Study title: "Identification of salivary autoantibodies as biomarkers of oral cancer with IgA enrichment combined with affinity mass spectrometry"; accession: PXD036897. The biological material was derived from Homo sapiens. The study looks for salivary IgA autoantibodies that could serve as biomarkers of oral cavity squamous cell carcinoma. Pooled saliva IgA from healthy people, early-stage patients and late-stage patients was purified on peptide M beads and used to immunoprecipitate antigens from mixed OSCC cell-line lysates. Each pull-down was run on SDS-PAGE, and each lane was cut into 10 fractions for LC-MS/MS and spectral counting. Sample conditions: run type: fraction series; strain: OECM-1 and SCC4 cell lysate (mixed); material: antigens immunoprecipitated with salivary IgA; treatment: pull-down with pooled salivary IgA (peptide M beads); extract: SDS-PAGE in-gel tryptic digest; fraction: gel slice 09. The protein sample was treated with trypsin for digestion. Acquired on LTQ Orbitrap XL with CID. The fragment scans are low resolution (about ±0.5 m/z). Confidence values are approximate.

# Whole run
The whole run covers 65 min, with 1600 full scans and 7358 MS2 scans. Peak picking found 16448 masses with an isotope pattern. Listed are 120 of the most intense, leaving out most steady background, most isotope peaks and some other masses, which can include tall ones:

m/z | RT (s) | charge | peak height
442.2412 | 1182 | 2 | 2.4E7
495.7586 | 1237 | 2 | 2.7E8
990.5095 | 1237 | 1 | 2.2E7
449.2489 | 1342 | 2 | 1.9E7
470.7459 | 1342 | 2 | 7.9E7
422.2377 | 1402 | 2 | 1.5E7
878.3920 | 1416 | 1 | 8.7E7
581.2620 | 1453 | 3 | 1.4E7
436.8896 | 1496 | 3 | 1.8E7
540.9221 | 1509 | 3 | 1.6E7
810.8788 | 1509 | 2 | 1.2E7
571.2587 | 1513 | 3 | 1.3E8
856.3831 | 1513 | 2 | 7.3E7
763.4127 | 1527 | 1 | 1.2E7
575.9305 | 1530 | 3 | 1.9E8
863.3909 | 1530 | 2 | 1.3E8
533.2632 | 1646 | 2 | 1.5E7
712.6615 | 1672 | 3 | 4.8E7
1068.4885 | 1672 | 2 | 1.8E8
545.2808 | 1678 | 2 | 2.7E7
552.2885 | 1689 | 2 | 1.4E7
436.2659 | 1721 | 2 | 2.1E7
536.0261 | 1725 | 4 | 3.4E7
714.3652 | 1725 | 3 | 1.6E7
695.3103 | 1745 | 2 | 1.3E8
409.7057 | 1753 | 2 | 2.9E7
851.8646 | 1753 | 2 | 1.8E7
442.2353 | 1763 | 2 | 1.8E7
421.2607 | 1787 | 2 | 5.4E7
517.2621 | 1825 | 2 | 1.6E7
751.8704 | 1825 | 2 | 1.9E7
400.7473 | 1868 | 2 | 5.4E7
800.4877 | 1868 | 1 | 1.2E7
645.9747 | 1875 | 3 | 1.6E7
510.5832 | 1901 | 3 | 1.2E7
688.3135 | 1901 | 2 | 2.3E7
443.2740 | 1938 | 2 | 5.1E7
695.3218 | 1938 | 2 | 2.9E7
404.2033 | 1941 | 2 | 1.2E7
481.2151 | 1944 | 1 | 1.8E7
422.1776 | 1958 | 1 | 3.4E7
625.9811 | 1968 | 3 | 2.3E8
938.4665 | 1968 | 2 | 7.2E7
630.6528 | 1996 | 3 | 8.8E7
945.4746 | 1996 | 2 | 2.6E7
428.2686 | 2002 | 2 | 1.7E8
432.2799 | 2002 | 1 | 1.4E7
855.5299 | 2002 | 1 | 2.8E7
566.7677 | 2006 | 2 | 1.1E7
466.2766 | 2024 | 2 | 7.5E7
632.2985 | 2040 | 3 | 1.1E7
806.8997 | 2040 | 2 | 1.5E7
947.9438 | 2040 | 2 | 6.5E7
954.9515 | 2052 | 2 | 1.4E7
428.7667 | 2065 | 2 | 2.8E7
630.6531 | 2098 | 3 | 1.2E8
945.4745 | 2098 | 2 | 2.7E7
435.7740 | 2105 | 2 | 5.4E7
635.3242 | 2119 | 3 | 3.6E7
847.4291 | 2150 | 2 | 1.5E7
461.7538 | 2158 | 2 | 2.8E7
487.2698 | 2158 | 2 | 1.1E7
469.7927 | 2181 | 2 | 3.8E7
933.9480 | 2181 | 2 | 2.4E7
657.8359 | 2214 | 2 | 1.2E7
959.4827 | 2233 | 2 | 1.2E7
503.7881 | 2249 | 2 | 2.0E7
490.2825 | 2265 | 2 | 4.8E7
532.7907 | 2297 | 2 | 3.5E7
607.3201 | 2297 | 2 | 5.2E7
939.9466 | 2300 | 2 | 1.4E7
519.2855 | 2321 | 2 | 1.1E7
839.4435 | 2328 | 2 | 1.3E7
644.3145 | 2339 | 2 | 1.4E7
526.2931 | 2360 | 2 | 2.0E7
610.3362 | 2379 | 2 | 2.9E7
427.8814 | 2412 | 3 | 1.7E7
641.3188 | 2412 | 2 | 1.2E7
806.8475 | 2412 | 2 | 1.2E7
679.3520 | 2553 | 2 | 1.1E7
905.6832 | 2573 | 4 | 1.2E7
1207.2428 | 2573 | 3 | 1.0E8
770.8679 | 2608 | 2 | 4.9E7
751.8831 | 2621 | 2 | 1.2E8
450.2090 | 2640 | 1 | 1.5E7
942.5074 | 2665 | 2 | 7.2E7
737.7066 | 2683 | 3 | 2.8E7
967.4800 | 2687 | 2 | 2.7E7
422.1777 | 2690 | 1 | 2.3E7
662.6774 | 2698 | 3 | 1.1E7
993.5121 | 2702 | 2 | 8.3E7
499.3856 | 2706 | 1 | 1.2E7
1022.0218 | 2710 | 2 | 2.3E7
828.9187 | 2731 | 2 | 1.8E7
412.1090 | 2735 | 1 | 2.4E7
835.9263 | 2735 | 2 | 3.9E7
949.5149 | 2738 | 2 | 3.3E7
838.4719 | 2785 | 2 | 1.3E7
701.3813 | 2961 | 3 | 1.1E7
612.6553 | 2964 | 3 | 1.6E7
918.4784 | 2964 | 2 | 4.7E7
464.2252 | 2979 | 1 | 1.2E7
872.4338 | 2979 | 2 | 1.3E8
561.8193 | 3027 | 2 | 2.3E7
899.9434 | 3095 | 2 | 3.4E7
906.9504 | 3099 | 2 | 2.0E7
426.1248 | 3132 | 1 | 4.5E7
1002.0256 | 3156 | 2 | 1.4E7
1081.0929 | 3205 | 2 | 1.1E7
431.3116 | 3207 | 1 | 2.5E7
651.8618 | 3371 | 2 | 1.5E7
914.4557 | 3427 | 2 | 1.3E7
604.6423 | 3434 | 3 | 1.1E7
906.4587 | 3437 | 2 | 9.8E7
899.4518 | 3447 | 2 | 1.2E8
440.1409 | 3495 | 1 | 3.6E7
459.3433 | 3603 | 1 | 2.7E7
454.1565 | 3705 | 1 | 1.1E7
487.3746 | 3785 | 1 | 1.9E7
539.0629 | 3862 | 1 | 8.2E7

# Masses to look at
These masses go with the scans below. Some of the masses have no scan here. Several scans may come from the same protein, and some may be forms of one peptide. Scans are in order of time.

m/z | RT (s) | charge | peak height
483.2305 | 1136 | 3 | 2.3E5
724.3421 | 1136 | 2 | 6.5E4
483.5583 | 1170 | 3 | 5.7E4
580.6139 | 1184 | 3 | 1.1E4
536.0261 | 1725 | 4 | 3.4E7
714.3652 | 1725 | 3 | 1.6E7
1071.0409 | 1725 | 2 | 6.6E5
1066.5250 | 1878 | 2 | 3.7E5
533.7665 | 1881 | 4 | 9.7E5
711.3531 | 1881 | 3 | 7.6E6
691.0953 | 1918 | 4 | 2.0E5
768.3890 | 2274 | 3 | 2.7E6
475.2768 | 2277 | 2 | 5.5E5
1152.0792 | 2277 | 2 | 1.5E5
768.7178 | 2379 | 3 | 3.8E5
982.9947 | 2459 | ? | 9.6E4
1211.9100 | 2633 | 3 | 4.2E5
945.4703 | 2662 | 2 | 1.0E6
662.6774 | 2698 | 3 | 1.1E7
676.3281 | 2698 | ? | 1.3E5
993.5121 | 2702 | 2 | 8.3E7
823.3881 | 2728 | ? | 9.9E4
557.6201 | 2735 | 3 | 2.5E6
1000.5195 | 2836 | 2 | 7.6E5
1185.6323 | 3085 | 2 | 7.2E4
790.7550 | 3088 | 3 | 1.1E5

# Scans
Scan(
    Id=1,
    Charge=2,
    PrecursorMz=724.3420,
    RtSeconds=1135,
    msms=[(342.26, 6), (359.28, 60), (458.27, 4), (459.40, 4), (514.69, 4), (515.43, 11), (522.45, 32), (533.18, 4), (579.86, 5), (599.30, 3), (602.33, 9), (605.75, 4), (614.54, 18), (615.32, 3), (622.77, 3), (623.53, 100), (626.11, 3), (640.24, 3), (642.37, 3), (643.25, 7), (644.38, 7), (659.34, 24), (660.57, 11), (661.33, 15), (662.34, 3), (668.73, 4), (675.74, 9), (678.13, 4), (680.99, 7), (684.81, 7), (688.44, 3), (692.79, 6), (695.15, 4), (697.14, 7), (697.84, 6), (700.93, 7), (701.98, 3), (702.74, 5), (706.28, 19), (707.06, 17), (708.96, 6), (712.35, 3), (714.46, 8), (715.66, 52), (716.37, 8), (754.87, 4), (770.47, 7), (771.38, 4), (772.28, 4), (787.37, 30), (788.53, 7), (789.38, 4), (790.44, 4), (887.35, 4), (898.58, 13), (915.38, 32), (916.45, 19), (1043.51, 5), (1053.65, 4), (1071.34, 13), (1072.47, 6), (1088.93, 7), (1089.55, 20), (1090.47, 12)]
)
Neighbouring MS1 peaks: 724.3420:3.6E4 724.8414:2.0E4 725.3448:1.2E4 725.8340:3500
Sequences that fit:
1. SDSDKQQGSGVPSR: 0.99
Protein: Immunoglobulin lambda variable 5-39 (IGLV5-39, A0A0G2JS06) (or a close relative)
Assigned peaks: {"y3-NH3+": 342.26, "y3+": 359.28, "y4+": 458.27, "y5+": 515.43, "y10++": 522.45, "b5+": 533.18, "y11++": 579.86, "y6+": 602.33, "y12-H2O++": 614.54, "y12++": 623.53, "y7-NH3+": 642.37, "b6-H2O+": 643.25, "y7+": 659.34, "b6+": 661.33, "b6+ iso1": 662.34, "precursor-H2O++": 715.66, "y8-NH3+": 770.47, "y8+": 787.37, "y8+ iso1": 788.53, "b7+": 789.38, "y9+ or b9-H2O+": 915.38, "y10+": 1043.51, "b11+": 1089.55, "b11+ iso1": 1090.47}

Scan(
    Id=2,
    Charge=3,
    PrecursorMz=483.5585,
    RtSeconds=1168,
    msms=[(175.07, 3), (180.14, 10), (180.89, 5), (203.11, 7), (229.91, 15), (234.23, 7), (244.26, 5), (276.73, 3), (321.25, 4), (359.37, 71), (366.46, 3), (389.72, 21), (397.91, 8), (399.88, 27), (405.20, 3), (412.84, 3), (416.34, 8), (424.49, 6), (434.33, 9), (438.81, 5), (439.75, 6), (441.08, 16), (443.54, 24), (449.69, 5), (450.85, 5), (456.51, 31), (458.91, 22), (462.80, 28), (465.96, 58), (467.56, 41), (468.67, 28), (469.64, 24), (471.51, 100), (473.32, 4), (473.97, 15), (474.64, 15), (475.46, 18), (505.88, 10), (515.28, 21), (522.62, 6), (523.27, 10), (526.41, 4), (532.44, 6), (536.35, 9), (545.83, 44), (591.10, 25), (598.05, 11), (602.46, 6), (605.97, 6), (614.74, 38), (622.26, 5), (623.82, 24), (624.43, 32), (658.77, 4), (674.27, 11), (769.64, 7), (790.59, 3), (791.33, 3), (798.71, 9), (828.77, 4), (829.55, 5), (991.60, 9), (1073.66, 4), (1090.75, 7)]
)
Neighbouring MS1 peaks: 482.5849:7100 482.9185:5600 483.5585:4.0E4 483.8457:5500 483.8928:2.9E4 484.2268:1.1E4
Against scan 1, this peptide measures about 0.98 Da heavier. The peaks in common include scan 1's y3+, y5+, y6+ and y12++.
Sequences that fit:
1. SDSDKQQ(deam)GSGVPSR: 0.50
2. SDSDKQ(deam)QGSGVPSR: 0.45
Localization is not certain.
Protein: Immunoglobulin lambda variable 5-39 (IGLV5-39, A0A0G2JS06) (or a close relative)
Assigned peaks under the best match: {"y3++": 180.14, "b2+": 203.11, "y4++": 229.91, "y2-H2O+": 244.26, "y3+": 359.37, "b4+": 405.20, "y12+++": 416.34, "b8++": 424.49, "y9++ or b9-H2O++": 458.91, "b9++": 467.56, "y5+": 515.28, "y10++": 523.27, "b11++": 545.83, "y6+": 602.46, "y12++": 623.82, "b10+": 991.60}

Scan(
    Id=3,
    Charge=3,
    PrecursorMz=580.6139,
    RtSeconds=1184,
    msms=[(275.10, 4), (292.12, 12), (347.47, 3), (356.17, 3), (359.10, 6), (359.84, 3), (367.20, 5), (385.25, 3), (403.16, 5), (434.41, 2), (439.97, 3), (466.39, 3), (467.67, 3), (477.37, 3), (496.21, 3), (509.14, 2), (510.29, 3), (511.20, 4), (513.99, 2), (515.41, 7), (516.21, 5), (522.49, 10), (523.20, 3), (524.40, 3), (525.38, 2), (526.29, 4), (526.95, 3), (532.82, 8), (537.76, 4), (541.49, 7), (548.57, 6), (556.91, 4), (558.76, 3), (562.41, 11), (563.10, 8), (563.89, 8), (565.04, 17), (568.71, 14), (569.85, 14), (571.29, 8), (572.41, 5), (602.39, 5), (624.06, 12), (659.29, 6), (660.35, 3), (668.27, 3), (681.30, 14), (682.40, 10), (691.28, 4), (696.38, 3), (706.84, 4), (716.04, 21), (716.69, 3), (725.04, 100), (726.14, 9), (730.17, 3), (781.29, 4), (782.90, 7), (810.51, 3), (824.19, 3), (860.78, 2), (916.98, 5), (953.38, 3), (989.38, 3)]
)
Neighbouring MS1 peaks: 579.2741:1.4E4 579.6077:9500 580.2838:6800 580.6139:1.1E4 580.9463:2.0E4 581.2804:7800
Relative to scan 1, this peptide measures about 292.15 Da heavier. The peaks in common include that scan's y3+, y5+, y6+ and y7+. Shifted by that mass: that scan's b6+ to 953.38 (b8+ here).
Sequences that fit:
1. YKSDSDKQ(deam)QGSGVPSR: 0.85
2. YKSDSDKQQ(deam)GSGVPSR: 0.15
Localization is not certain.
Protein: Immunoglobulin lambda variable 5-39 (IGLV5-39, A0A0G2JS06) (or a close relative)
Assigned peaks under the best match: {"b2+": 292.12, "y3+": 359.10, "y5+": 515.41, "y10++ or b15+++": 522.49, "b10++": 569.85, "y11-H2O++": 571.29, "y6+": 602.39, "y12++": 624.06, "y7+": 659.29, "y7+ iso1": 660.35, "y13++": 681.30, "b6+": 696.38, "y14-H2O++": 716.04, "y14++": 725.04, "b8+": 953.38}

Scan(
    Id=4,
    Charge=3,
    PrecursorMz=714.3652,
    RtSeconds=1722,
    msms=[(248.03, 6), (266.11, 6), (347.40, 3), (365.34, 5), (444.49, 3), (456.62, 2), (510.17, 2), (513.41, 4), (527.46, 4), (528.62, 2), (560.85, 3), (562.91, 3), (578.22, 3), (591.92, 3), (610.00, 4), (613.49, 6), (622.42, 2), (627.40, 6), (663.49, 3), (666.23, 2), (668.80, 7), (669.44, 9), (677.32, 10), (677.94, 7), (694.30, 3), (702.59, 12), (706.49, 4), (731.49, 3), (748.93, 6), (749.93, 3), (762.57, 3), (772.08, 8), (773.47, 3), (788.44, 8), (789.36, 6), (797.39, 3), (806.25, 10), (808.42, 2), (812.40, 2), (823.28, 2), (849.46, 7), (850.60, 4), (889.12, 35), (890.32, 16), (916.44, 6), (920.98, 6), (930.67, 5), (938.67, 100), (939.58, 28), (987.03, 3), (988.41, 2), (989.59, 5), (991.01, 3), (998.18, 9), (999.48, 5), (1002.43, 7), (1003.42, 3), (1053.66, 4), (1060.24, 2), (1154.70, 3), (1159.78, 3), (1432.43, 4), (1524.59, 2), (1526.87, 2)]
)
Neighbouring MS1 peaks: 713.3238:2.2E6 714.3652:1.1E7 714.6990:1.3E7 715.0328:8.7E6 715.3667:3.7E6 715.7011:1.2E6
Sequences that fit:
1. HKVYAC(cam)EVTHQGLSSPVTK: 0.99
Protein: Immunoglobulin kappa light chain (P0DOX7) (or a close relative)
Assigned peaks: {"b2+": 266.11, "b4-H2O+": 510.17, "y10++": 527.46, "b10++": 613.49, "y12++": 627.40, "b11++": 677.32, "y7+": 731.49, "y14++": 772.08, "y8+": 788.44, "b14++": 806.25, "b15++": 849.46, "y16++": 889.12, "y9+": 916.44, "y17++": 938.67, "b18++": 998.18, "y18++": 1002.43, "y10+": 1053.66, "y11+": 1154.70}

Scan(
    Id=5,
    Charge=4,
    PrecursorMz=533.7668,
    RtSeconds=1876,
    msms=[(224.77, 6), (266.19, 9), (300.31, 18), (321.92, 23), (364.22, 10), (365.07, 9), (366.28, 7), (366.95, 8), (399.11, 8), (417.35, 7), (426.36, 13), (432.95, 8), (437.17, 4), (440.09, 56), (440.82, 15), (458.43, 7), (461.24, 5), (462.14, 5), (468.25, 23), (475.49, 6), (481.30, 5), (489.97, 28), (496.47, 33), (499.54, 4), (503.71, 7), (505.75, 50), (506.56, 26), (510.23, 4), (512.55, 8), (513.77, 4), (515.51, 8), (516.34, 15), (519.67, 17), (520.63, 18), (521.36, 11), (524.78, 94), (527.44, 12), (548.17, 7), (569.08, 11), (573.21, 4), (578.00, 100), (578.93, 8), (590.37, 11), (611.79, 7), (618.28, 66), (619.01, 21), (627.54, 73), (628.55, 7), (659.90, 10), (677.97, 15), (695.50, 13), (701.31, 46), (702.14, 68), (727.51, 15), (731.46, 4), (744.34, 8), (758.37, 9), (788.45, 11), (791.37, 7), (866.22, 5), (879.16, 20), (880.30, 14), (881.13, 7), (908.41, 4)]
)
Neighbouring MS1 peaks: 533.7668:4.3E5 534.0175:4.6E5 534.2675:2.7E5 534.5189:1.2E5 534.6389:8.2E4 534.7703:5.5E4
Relative to scan 4, this peptide measures about 9.04 Da lighter. The peaks in common include scan 4's b2+, y7+, y8+, y10++ and y12++.
Sequences that fit:
1. HKVYAC(triox)EVTHQGLSSPVTK: 0.85
2. other: 0.15
Protein: Immunoglobulin kappa light chain (P0DOX7) (or a close relative)
Assigned peaks: {"b2+": 266.19, "b5++": 300.31, "y4-H2O+": 426.36, "b7++": 440.09, "b8++": 489.97, "b13+++": 505.75, "b4-H2O+": 510.23, "y10++": 527.44, "y11++": 578.00, "y6+": 618.28, "y12++": 627.54, "b12++": 701.31, "y7+": 731.46, "y8+": 788.45}

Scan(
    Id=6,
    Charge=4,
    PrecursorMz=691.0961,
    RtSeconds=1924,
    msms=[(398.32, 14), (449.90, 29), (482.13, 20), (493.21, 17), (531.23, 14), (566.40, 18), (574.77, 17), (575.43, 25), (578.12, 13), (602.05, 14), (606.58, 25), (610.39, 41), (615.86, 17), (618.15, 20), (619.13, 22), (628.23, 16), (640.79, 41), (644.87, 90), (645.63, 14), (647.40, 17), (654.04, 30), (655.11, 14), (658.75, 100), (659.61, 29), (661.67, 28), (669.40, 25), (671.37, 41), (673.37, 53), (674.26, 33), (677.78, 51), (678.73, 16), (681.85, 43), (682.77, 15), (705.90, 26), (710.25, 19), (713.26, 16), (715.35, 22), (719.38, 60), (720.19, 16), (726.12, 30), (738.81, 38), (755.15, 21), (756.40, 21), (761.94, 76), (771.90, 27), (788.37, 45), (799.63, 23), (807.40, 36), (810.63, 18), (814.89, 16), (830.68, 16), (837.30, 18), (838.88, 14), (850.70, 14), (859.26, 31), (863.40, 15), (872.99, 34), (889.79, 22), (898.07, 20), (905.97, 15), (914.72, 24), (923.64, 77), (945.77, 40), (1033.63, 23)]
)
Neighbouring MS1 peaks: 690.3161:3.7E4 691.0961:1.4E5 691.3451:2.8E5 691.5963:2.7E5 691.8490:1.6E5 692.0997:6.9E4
Sequences that fit: no reliable match

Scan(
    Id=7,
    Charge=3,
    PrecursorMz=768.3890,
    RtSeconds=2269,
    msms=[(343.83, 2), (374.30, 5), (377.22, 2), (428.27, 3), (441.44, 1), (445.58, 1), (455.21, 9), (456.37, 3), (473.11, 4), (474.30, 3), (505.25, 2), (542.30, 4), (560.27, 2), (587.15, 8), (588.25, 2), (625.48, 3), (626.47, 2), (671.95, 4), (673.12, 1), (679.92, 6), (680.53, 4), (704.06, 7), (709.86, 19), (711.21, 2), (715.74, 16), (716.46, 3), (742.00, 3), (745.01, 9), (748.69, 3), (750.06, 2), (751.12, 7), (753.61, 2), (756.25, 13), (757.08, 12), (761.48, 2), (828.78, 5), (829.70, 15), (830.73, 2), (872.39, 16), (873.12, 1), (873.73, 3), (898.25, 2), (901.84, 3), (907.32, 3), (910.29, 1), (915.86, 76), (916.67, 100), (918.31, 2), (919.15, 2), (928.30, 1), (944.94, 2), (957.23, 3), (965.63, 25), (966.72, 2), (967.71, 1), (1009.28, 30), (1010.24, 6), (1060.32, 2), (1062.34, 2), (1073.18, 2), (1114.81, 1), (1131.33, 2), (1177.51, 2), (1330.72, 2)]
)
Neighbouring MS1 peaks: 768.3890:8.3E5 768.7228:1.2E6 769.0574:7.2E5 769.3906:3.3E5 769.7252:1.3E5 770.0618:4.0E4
Sequences that fit:
1. ASQSVSSNLAWYQQKPGQAPR: 0.99
Protein: Immunoglobulin kappa variable 3D-15 (IGKV3D-15, A0A087WSY6) (or a close relative)
Assigned peaks: {"b4+": 374.30, "b5-H2O+": 455.21, "b5-H2O+ iso1": 456.37, "b6-H2O+": 542.30, "b6+": 560.27, "y10++": 587.15, "y6+": 625.48, "y11++": 679.92, "y19-H2O+++": 709.86, "y12++ or y19+++": 715.74, "y20+++": 745.01, "y15++": 872.39, "y16++": 915.86, "y17++": 965.63, "y18++": 1009.28, "y19++": 1073.18}

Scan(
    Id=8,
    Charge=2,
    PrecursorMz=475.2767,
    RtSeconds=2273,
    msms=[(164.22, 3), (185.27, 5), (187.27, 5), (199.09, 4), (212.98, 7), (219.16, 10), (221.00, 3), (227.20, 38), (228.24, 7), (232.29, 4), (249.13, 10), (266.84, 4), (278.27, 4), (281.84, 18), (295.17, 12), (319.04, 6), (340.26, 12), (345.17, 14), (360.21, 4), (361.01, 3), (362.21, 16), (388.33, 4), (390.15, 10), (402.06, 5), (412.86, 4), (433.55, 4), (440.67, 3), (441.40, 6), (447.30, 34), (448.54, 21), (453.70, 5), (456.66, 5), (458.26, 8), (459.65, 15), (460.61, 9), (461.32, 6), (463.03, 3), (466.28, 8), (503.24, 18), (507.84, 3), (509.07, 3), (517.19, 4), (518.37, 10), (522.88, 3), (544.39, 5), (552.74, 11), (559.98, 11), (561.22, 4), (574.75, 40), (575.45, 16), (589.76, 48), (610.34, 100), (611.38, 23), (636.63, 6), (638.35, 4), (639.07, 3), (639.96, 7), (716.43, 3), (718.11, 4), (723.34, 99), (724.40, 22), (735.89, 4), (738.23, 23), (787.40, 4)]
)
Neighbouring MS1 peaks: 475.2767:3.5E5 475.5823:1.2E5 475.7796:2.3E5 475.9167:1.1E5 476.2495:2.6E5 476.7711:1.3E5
Sequences that fit: unassigned

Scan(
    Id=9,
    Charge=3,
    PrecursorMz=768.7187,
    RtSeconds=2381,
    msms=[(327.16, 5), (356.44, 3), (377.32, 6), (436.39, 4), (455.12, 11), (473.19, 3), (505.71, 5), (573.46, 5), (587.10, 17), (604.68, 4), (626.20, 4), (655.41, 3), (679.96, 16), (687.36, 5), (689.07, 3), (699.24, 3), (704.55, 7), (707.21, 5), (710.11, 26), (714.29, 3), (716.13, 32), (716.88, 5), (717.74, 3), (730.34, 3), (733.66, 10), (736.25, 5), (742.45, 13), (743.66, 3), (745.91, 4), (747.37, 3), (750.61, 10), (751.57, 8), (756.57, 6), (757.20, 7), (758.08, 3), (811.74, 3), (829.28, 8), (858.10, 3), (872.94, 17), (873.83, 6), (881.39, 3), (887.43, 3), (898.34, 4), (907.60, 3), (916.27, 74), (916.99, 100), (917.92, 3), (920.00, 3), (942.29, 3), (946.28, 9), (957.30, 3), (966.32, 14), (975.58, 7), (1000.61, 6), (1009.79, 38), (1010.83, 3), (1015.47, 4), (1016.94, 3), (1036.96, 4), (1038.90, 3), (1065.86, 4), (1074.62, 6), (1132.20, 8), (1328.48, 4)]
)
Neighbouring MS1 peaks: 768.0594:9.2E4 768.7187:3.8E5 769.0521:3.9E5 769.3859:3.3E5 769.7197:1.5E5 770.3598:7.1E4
Sequences that fit:
1. ASQSVSSNLAWYQ(deam)QKPGQAPR: 0.50
2. ASQSVSSNLAWYQQKPGQ(deam)APR: 0.20
3. ASQSVSSNLAWYQQ(deam)KPGQAPR: 0.15
4. ASQSVSSN(deam)LAWYQQKPGQAPR: 0.05
Localization is not certain.
Protein: Immunoglobulin kappa variable 3D-15 (IGKV3D-15, A0A087WSY6) (or a close relative)
Assigned peaks under the best match: {"b5-H2O+": 455.12, "y10++": 587.10, "y19-H2O+++": 710.11, "y12++ or y19+++": 716.13, "y15++": 872.94, "y8+": 881.39, "y16++": 916.27, "y17++": 966.32, "y18++": 1009.79, "b19++": 1016.94}

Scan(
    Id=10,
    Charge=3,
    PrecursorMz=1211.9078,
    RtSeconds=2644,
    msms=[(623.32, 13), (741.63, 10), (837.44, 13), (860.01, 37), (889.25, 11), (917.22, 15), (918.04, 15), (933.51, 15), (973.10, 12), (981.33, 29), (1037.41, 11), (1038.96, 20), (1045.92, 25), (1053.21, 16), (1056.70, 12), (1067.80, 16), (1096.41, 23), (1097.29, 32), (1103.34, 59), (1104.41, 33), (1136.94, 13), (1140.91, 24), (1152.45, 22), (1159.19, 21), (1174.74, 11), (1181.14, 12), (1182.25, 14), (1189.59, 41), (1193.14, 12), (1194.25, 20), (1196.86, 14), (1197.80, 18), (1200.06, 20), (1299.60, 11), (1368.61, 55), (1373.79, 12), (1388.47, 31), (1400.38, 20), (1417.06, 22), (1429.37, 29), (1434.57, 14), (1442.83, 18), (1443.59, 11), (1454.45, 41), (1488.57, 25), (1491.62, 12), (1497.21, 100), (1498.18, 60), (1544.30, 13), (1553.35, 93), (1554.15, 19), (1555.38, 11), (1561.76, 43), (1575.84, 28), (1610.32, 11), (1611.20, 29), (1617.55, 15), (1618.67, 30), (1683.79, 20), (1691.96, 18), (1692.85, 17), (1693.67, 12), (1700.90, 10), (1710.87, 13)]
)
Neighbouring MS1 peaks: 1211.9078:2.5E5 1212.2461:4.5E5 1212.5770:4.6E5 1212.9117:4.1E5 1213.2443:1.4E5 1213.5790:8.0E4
Sequences that fit: none found

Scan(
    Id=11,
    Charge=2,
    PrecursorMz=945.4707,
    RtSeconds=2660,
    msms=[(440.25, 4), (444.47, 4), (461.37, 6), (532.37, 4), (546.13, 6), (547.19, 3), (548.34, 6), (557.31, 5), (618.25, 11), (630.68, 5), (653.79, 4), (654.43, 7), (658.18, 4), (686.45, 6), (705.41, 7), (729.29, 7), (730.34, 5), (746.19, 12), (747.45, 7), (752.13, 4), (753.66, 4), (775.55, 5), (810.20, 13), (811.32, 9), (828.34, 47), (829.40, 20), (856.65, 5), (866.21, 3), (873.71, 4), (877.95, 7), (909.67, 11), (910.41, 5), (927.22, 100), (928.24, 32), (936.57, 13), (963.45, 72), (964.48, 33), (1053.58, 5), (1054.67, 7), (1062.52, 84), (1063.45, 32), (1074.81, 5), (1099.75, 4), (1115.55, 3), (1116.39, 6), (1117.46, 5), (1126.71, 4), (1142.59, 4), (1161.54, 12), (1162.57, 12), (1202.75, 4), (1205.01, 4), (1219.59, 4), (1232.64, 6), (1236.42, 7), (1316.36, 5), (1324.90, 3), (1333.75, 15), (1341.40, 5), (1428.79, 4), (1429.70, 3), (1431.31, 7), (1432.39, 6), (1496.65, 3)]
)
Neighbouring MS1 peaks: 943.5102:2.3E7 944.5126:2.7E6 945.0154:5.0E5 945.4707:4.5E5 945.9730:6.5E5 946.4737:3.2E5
Sequences that fit:
1. NKC(triox)YTAVVPLVYGGETK: 0.85
2. other: 0.15
Protein: Immunoglobulin J chain (JCHAIN, P01591)
Assigned peaks: {"b4+": 557.31, "y6+": 654.43, "b5+": 658.18, "b6+": 729.29, "b7-H2O+": 810.20, "b7+": 828.34, "b7+ iso1": 829.40, "b8-NH3+": 910.41, "b8+": 927.22, "b8+ iso1": 928.24, "precursor-H2O++": 936.57, "y9+": 963.45, "y9+ iso1": 964.48, "y10+": 1062.52, "y10+ iso1": 1063.45, "y11+": 1161.54, "b11-NH3+": 1219.59, "y12+": 1232.64, "y13+": 1333.75}

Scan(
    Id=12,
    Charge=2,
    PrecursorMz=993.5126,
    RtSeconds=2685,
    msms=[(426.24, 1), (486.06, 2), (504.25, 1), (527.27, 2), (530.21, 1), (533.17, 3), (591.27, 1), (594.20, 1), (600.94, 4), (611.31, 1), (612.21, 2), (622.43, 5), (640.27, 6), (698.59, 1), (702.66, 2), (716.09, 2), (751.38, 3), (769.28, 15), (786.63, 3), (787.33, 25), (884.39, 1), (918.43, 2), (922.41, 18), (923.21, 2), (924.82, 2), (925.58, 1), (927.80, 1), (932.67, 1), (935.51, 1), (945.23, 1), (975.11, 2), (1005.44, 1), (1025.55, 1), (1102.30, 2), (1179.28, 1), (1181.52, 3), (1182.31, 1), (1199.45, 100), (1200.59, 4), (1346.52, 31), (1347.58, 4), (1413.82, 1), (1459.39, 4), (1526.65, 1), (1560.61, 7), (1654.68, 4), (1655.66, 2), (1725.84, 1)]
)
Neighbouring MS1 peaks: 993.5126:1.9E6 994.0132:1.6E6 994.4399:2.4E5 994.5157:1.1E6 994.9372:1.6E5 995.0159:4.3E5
Sequences that fit:
1. AAPSVTLFPPSSEELQANK: 0.99
Protein: Immunoglobulin lambda constant 2 (IGLC2, P0DOY2) (or a close relative)
Assigned peaks: {"b7+": 640.27, "b8-H2O+": 769.28, "b8+": 787.33, "b9+": 884.39, "y17++": 922.41, "y11-H2O+": 1181.52, "y11+": 1199.45, "y11+ iso1": 1200.59, "y12+": 1346.52, "y12+ iso1": 1347.58, "b15+": 1526.65, "y14+": 1560.61, "b16+": 1654.68, "b16+ iso1": 1655.66}

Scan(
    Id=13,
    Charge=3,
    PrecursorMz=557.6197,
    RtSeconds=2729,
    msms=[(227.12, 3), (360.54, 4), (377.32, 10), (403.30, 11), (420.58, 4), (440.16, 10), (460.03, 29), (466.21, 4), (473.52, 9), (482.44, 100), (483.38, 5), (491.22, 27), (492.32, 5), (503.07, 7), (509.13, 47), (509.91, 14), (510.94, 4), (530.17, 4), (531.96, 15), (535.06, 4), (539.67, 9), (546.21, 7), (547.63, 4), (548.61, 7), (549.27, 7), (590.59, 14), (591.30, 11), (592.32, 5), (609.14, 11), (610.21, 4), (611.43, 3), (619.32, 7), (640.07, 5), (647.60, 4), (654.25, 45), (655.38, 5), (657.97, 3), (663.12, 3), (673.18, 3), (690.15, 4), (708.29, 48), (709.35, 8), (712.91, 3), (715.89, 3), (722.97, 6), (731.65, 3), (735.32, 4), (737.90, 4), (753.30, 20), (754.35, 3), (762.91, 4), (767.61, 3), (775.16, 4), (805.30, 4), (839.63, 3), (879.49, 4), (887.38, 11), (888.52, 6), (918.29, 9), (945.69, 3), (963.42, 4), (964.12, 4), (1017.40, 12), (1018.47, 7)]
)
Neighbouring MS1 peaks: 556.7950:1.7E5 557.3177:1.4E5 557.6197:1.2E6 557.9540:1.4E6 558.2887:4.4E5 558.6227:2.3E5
Relative to scan 11, the neutral mass is about 219.09 Da lighter. Shared peaks include that scan's y6+ and y9+. Shifted by that mass: scan 11's b7+ to 609.14 (b5+ here), b8+ to 708.29 (b6+ here).
Sequences that fit:
1. C(pam)YTAVVPLVYGGETK: 0.70
2. other: 0.30
Protein: Immunoglobulin J chain (JCHAIN, P01591), if the peptide is right
Assigned peaks: {"y7++ or y3+": 377.32, "b7++": 403.30, "b8++": 460.03, "y9++": 482.44, "y5+": 491.22, "y5+ iso1": 492.32, "b9++": 509.13, "y10++": 531.96, "b10++": 590.59, "b5+": 609.14, "b5+ iso1": 610.21, "y6+": 654.25, "y6+ iso1": 655.38, "b6+": 708.29, "b6+ iso1": 709.35, "y7+": 753.30, "y7+ iso1": 754.35, "b7+": 805.30, "b8+": 918.29, "y9+": 963.42, "b9+": 1017.40, "b9+ iso1": 1018.47}

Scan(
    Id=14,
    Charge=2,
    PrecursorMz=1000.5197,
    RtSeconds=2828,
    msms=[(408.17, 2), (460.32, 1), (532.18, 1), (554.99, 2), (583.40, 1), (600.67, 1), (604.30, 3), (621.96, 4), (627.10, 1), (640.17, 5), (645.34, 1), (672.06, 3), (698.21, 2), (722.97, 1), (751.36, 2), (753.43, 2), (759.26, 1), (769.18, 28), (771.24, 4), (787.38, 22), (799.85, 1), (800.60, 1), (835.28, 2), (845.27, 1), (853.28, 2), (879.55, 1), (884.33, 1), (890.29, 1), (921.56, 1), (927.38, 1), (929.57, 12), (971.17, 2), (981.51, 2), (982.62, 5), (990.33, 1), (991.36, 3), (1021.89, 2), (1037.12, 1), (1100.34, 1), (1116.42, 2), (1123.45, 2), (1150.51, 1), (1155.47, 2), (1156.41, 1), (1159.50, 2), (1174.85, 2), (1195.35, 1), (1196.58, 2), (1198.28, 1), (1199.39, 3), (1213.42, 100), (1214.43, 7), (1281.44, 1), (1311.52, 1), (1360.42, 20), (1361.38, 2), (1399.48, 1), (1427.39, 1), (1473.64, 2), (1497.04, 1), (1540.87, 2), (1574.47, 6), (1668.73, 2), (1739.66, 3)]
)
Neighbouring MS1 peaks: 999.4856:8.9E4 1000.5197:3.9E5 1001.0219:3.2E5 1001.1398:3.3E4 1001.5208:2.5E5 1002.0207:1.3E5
Sequences that fit:
1. AAPSVTLFPPSSEE(me)LQANK: 0.45
2. AAPSVTLFPPSSE(me)ELQANK: 0.45
Localization is not certain.
Protein: Immunoglobulin lambda constant 2 (IGLC2, P0DOY2) (or a close relative)
Assigned peaks under the best match: {"y5-H2O+": 554.99, "b7-H2O+": 621.96, "b7+": 640.17, "b8-H2O+": 769.18, "b8+": 787.38, "y17++": 929.57, "b10+": 981.51, "precursor-H2O++": 991.36, "y11+": 1213.42, "y11+ iso1": 1214.43, "y12+": 1360.42, "y12+ iso1": 1361.38, "b15+": 1540.87, "y14+": 1574.47, "b17+": 1739.66}

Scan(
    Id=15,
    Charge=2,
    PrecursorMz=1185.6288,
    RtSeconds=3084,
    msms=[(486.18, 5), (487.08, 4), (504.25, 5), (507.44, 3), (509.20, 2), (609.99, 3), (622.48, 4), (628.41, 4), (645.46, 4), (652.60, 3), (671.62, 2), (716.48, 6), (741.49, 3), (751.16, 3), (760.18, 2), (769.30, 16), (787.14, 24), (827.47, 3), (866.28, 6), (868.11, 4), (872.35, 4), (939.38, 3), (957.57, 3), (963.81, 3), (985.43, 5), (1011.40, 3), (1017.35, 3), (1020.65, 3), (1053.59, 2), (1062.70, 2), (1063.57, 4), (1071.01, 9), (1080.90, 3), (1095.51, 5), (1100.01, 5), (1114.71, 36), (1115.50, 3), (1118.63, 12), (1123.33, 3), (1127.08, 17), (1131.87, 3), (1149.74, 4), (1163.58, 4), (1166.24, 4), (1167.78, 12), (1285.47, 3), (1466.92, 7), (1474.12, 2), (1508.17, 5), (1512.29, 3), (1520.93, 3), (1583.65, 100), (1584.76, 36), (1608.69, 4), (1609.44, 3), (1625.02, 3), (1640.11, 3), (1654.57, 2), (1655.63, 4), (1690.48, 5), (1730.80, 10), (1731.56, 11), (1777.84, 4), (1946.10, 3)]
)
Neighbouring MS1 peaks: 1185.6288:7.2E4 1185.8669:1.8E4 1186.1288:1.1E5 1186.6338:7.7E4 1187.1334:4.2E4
Against scan 12, the neutral mass is about 384.23 Da heavier. The peaks in common include that scan's b8+ and b16+. Moved by the same mass, divided by the ion's charge: scan 12's y11+ to 1583.65 (y15+ here), y12+ to 1730.80 (y16+ here), y17++ to 1114.71 (y21++ here).
Sequences that fit:
1. AAPSVTLFPPSSEELQANKATLV: 0.90
Protein: Immunoglobulin lambda constant 2 (IGLC2, P0DOY2) (or a close relative)
Assigned peaks: {"b6-H2O+": 509.20, "y6+": 645.46, "y7+": 716.48, "b8-H2O+": 769.30, "b8+": 787.14, "y8-NH3+": 827.47, "b9-H2O+": 866.28, "y9-H2O+": 939.38, "y9+": 957.57, "b21++": 1071.01, "y21++": 1114.71, "b22++": 1127.08, "y12-NH3+": 1285.47, "y15+": 1583.65, "y15+ iso1": 1584.76, "b16+": 1654.57, "y16+": 1730.80}

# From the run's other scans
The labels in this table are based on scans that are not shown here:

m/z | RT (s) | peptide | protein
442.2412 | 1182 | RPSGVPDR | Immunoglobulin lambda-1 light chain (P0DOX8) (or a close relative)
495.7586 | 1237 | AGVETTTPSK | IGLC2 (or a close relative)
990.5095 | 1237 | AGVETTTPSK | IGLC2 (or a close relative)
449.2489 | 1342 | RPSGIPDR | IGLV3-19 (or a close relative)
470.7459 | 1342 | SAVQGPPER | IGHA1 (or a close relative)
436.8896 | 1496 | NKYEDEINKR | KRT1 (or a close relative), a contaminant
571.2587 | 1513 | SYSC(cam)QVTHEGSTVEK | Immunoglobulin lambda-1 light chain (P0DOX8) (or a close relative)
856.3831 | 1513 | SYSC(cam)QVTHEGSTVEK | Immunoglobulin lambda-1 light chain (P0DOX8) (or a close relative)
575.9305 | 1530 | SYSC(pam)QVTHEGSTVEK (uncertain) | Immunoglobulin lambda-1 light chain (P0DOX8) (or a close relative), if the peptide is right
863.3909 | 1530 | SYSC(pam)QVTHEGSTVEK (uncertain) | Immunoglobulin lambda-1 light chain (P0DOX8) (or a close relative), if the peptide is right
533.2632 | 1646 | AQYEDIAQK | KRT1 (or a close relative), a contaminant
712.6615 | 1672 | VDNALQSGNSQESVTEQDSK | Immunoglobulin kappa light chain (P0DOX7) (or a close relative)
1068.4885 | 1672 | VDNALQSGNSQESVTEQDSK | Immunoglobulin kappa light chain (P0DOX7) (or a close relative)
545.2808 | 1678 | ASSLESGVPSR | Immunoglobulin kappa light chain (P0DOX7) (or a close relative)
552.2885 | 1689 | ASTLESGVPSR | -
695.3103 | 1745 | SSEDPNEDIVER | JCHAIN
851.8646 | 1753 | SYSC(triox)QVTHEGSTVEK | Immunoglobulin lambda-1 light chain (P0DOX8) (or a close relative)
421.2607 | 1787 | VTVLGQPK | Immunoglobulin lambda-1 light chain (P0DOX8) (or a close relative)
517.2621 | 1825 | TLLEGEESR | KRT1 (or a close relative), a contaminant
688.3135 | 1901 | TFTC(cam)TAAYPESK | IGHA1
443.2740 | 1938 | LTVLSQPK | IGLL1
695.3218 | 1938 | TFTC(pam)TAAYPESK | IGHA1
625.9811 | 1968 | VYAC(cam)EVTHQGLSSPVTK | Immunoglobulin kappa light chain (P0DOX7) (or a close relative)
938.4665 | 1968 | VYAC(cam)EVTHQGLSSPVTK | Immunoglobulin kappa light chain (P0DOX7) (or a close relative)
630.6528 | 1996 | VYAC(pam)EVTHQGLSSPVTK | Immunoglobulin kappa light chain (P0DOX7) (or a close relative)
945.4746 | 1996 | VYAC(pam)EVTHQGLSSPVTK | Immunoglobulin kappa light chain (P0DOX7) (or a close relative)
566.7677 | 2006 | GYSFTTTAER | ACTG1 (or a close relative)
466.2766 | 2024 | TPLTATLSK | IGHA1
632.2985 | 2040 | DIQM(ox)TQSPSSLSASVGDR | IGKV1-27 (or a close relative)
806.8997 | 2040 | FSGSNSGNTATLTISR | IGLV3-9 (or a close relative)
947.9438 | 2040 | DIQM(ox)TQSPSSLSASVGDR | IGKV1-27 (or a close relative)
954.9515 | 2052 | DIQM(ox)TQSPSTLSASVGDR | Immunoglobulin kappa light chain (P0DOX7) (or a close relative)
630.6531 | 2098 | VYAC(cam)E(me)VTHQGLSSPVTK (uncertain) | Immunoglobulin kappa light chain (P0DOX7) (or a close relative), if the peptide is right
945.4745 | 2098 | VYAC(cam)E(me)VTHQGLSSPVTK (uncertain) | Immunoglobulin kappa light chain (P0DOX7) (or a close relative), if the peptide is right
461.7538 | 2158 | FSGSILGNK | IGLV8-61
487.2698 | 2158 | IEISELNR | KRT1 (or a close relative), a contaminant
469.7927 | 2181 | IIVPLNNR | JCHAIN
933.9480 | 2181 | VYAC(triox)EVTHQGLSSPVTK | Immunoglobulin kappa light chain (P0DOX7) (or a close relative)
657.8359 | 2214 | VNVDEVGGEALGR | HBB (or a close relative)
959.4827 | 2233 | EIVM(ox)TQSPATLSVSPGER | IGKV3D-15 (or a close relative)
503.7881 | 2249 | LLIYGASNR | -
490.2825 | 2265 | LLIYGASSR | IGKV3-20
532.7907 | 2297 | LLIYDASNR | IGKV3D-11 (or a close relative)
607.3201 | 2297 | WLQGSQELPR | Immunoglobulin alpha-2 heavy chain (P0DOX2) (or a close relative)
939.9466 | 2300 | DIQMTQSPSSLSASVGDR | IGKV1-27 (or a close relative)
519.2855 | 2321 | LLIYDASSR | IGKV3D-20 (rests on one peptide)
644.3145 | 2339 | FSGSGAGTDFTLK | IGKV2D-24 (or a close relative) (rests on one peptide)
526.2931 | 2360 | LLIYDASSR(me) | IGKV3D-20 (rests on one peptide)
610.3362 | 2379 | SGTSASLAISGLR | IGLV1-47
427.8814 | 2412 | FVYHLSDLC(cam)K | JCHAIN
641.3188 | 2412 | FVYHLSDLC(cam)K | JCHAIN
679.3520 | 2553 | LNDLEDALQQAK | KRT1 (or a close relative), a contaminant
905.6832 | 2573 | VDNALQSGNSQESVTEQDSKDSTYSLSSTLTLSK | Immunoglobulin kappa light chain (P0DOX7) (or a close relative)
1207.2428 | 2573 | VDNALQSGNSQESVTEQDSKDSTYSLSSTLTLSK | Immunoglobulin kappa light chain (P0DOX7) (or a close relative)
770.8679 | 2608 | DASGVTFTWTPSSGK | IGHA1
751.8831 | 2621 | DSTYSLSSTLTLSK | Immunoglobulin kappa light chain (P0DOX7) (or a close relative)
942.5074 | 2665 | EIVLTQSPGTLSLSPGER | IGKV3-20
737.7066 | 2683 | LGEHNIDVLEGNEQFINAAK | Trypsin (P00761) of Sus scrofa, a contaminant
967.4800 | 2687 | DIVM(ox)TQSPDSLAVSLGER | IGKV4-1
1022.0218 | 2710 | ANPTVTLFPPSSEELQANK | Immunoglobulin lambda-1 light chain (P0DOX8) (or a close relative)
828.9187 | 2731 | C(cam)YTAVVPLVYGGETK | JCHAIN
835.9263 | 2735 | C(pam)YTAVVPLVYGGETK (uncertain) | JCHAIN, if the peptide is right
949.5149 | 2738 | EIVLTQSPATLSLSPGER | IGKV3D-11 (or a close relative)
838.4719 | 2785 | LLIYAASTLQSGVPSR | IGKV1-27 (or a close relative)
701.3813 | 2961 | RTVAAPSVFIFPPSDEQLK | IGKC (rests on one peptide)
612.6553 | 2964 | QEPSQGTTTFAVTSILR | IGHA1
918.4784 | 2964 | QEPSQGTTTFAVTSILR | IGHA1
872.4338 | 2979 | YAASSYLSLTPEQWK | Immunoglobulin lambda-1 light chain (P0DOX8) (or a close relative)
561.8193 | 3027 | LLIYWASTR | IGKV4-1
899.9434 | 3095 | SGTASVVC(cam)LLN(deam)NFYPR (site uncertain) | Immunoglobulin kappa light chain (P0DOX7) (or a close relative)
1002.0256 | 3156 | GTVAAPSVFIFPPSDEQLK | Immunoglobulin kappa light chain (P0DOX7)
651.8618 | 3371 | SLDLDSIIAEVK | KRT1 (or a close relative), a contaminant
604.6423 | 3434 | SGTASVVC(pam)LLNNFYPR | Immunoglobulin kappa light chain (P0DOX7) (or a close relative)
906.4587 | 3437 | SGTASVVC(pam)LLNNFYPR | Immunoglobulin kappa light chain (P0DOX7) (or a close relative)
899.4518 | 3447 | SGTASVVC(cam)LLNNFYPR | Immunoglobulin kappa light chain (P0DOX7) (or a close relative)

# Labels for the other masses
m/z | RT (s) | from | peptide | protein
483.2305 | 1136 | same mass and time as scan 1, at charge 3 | SDSDKQQGSGVPSR | IGLV5-39 (or a close relative)
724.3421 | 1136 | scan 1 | SDSDKQQGSGVPSR | IGLV5-39 (or a close relative)
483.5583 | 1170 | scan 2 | SDSDKQQ(deam)GSGVPSR (site uncertain) | IGLV5-39 (or a close relative)
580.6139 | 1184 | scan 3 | YKSDSDKQ(deam)QGSGVPSR (site uncertain) | IGLV5-39 (or a close relative)
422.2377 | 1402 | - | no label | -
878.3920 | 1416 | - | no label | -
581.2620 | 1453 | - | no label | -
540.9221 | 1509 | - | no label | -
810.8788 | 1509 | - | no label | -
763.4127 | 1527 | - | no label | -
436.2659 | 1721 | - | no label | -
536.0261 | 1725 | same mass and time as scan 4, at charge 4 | HKVYAC(cam)EVTHQGLSSPVTK | Immunoglobulin kappa light chain (P0DOX7) (or a close relative)
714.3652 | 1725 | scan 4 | HKVYAC(cam)EVTHQGLSSPVTK | Immunoglobulin kappa light chain (P0DOX7) (or a close relative)
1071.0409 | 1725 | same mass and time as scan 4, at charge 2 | HKVYAC(cam)EVTHQGLSSPVTK | Immunoglobulin kappa light chain (P0DOX7) (or a close relative)
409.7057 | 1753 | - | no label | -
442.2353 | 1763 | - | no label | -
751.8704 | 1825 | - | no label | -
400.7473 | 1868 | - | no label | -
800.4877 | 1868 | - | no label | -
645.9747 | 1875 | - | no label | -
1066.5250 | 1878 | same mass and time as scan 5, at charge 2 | HKVYAC(triox)EVTHQGLSSPVTK | Immunoglobulin kappa light chain (P0DOX7) (or a close relative)
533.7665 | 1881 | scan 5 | HKVYAC(triox)EVTHQGLSSPVTK | Immunoglobulin kappa light chain (P0DOX7) (or a close relative)
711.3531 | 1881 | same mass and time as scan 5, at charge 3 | HKVYAC(triox)EVTHQGLSSPVTK | Immunoglobulin kappa light chain (P0DOX7) (or a close relative)
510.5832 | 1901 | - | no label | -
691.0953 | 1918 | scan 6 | no label | -
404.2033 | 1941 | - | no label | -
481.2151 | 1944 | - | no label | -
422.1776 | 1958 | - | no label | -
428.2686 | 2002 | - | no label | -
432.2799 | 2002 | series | probably an ethoxylated polymer, in a series 44.026 Da apart in neutral mass | -
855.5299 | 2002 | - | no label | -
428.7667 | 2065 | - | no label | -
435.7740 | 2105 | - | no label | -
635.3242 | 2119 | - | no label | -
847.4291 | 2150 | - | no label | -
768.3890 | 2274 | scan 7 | ASQSVSSNLAWYQQKPGQAPR | IGKV3D-15 (or a close relative)
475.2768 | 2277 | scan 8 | no label | -
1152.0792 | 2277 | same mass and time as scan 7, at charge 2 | ASQSVSSNLAWYQQKPGQAPR | IGKV3D-15 (or a close relative)
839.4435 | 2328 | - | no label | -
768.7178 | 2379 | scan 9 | ASQSVSSNLAWYQ(deam)QKPGQAPR (site uncertain) | IGKV3D-15 (or a close relative)
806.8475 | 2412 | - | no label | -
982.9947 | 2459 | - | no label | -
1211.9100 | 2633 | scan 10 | no label | -
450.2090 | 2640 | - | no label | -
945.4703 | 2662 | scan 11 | NKC(triox)YTAVVPLVYGGETK | JCHAIN
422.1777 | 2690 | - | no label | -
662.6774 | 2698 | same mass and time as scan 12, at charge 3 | AAPSVTLFPPSSEELQANK | IGLC2 (or a close relative)
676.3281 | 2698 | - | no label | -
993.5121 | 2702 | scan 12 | AAPSVTLFPPSSEELQANK | IGLC2 (or a close relative)
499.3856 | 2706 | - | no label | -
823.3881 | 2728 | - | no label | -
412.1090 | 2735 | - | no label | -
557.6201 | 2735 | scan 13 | C(pam)YTAVVPLVYGGETK (uncertain) | JCHAIN, if the peptide is right
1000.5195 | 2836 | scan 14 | AAPSVTLFPPSSEE(me)LQANK (site uncertain) | IGLC2 (or a close relative)
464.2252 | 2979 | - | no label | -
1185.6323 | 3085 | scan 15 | AAPSVTLFPPSSEELQANKATLV | IGLC2 (or a close relative)
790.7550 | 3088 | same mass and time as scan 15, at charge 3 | AAPSVTLFPPSSEELQANKATLV | IGLC2 (or a close relative)
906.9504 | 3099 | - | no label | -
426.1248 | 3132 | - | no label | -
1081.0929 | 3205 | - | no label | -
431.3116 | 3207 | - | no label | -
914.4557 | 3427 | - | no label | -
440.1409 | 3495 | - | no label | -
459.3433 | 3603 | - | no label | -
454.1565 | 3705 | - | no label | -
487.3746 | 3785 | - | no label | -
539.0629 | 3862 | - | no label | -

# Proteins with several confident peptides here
- Scans 1, 2 and 3: 2 peptides of Immunoglobulin lambda variable 5-39 (IGLV5-39, A0A0G2JS06). These scans cover residues 71-86 of its 123 residues. Each could also come from a close relative.
- Scans 12, 14 and 15: 2 peptides of Immunoglobulin lambda constant 2 (IGLC2, P0DOY2). These scans cover residues 5-27 of its 106 residues. Each could also come from a close relative.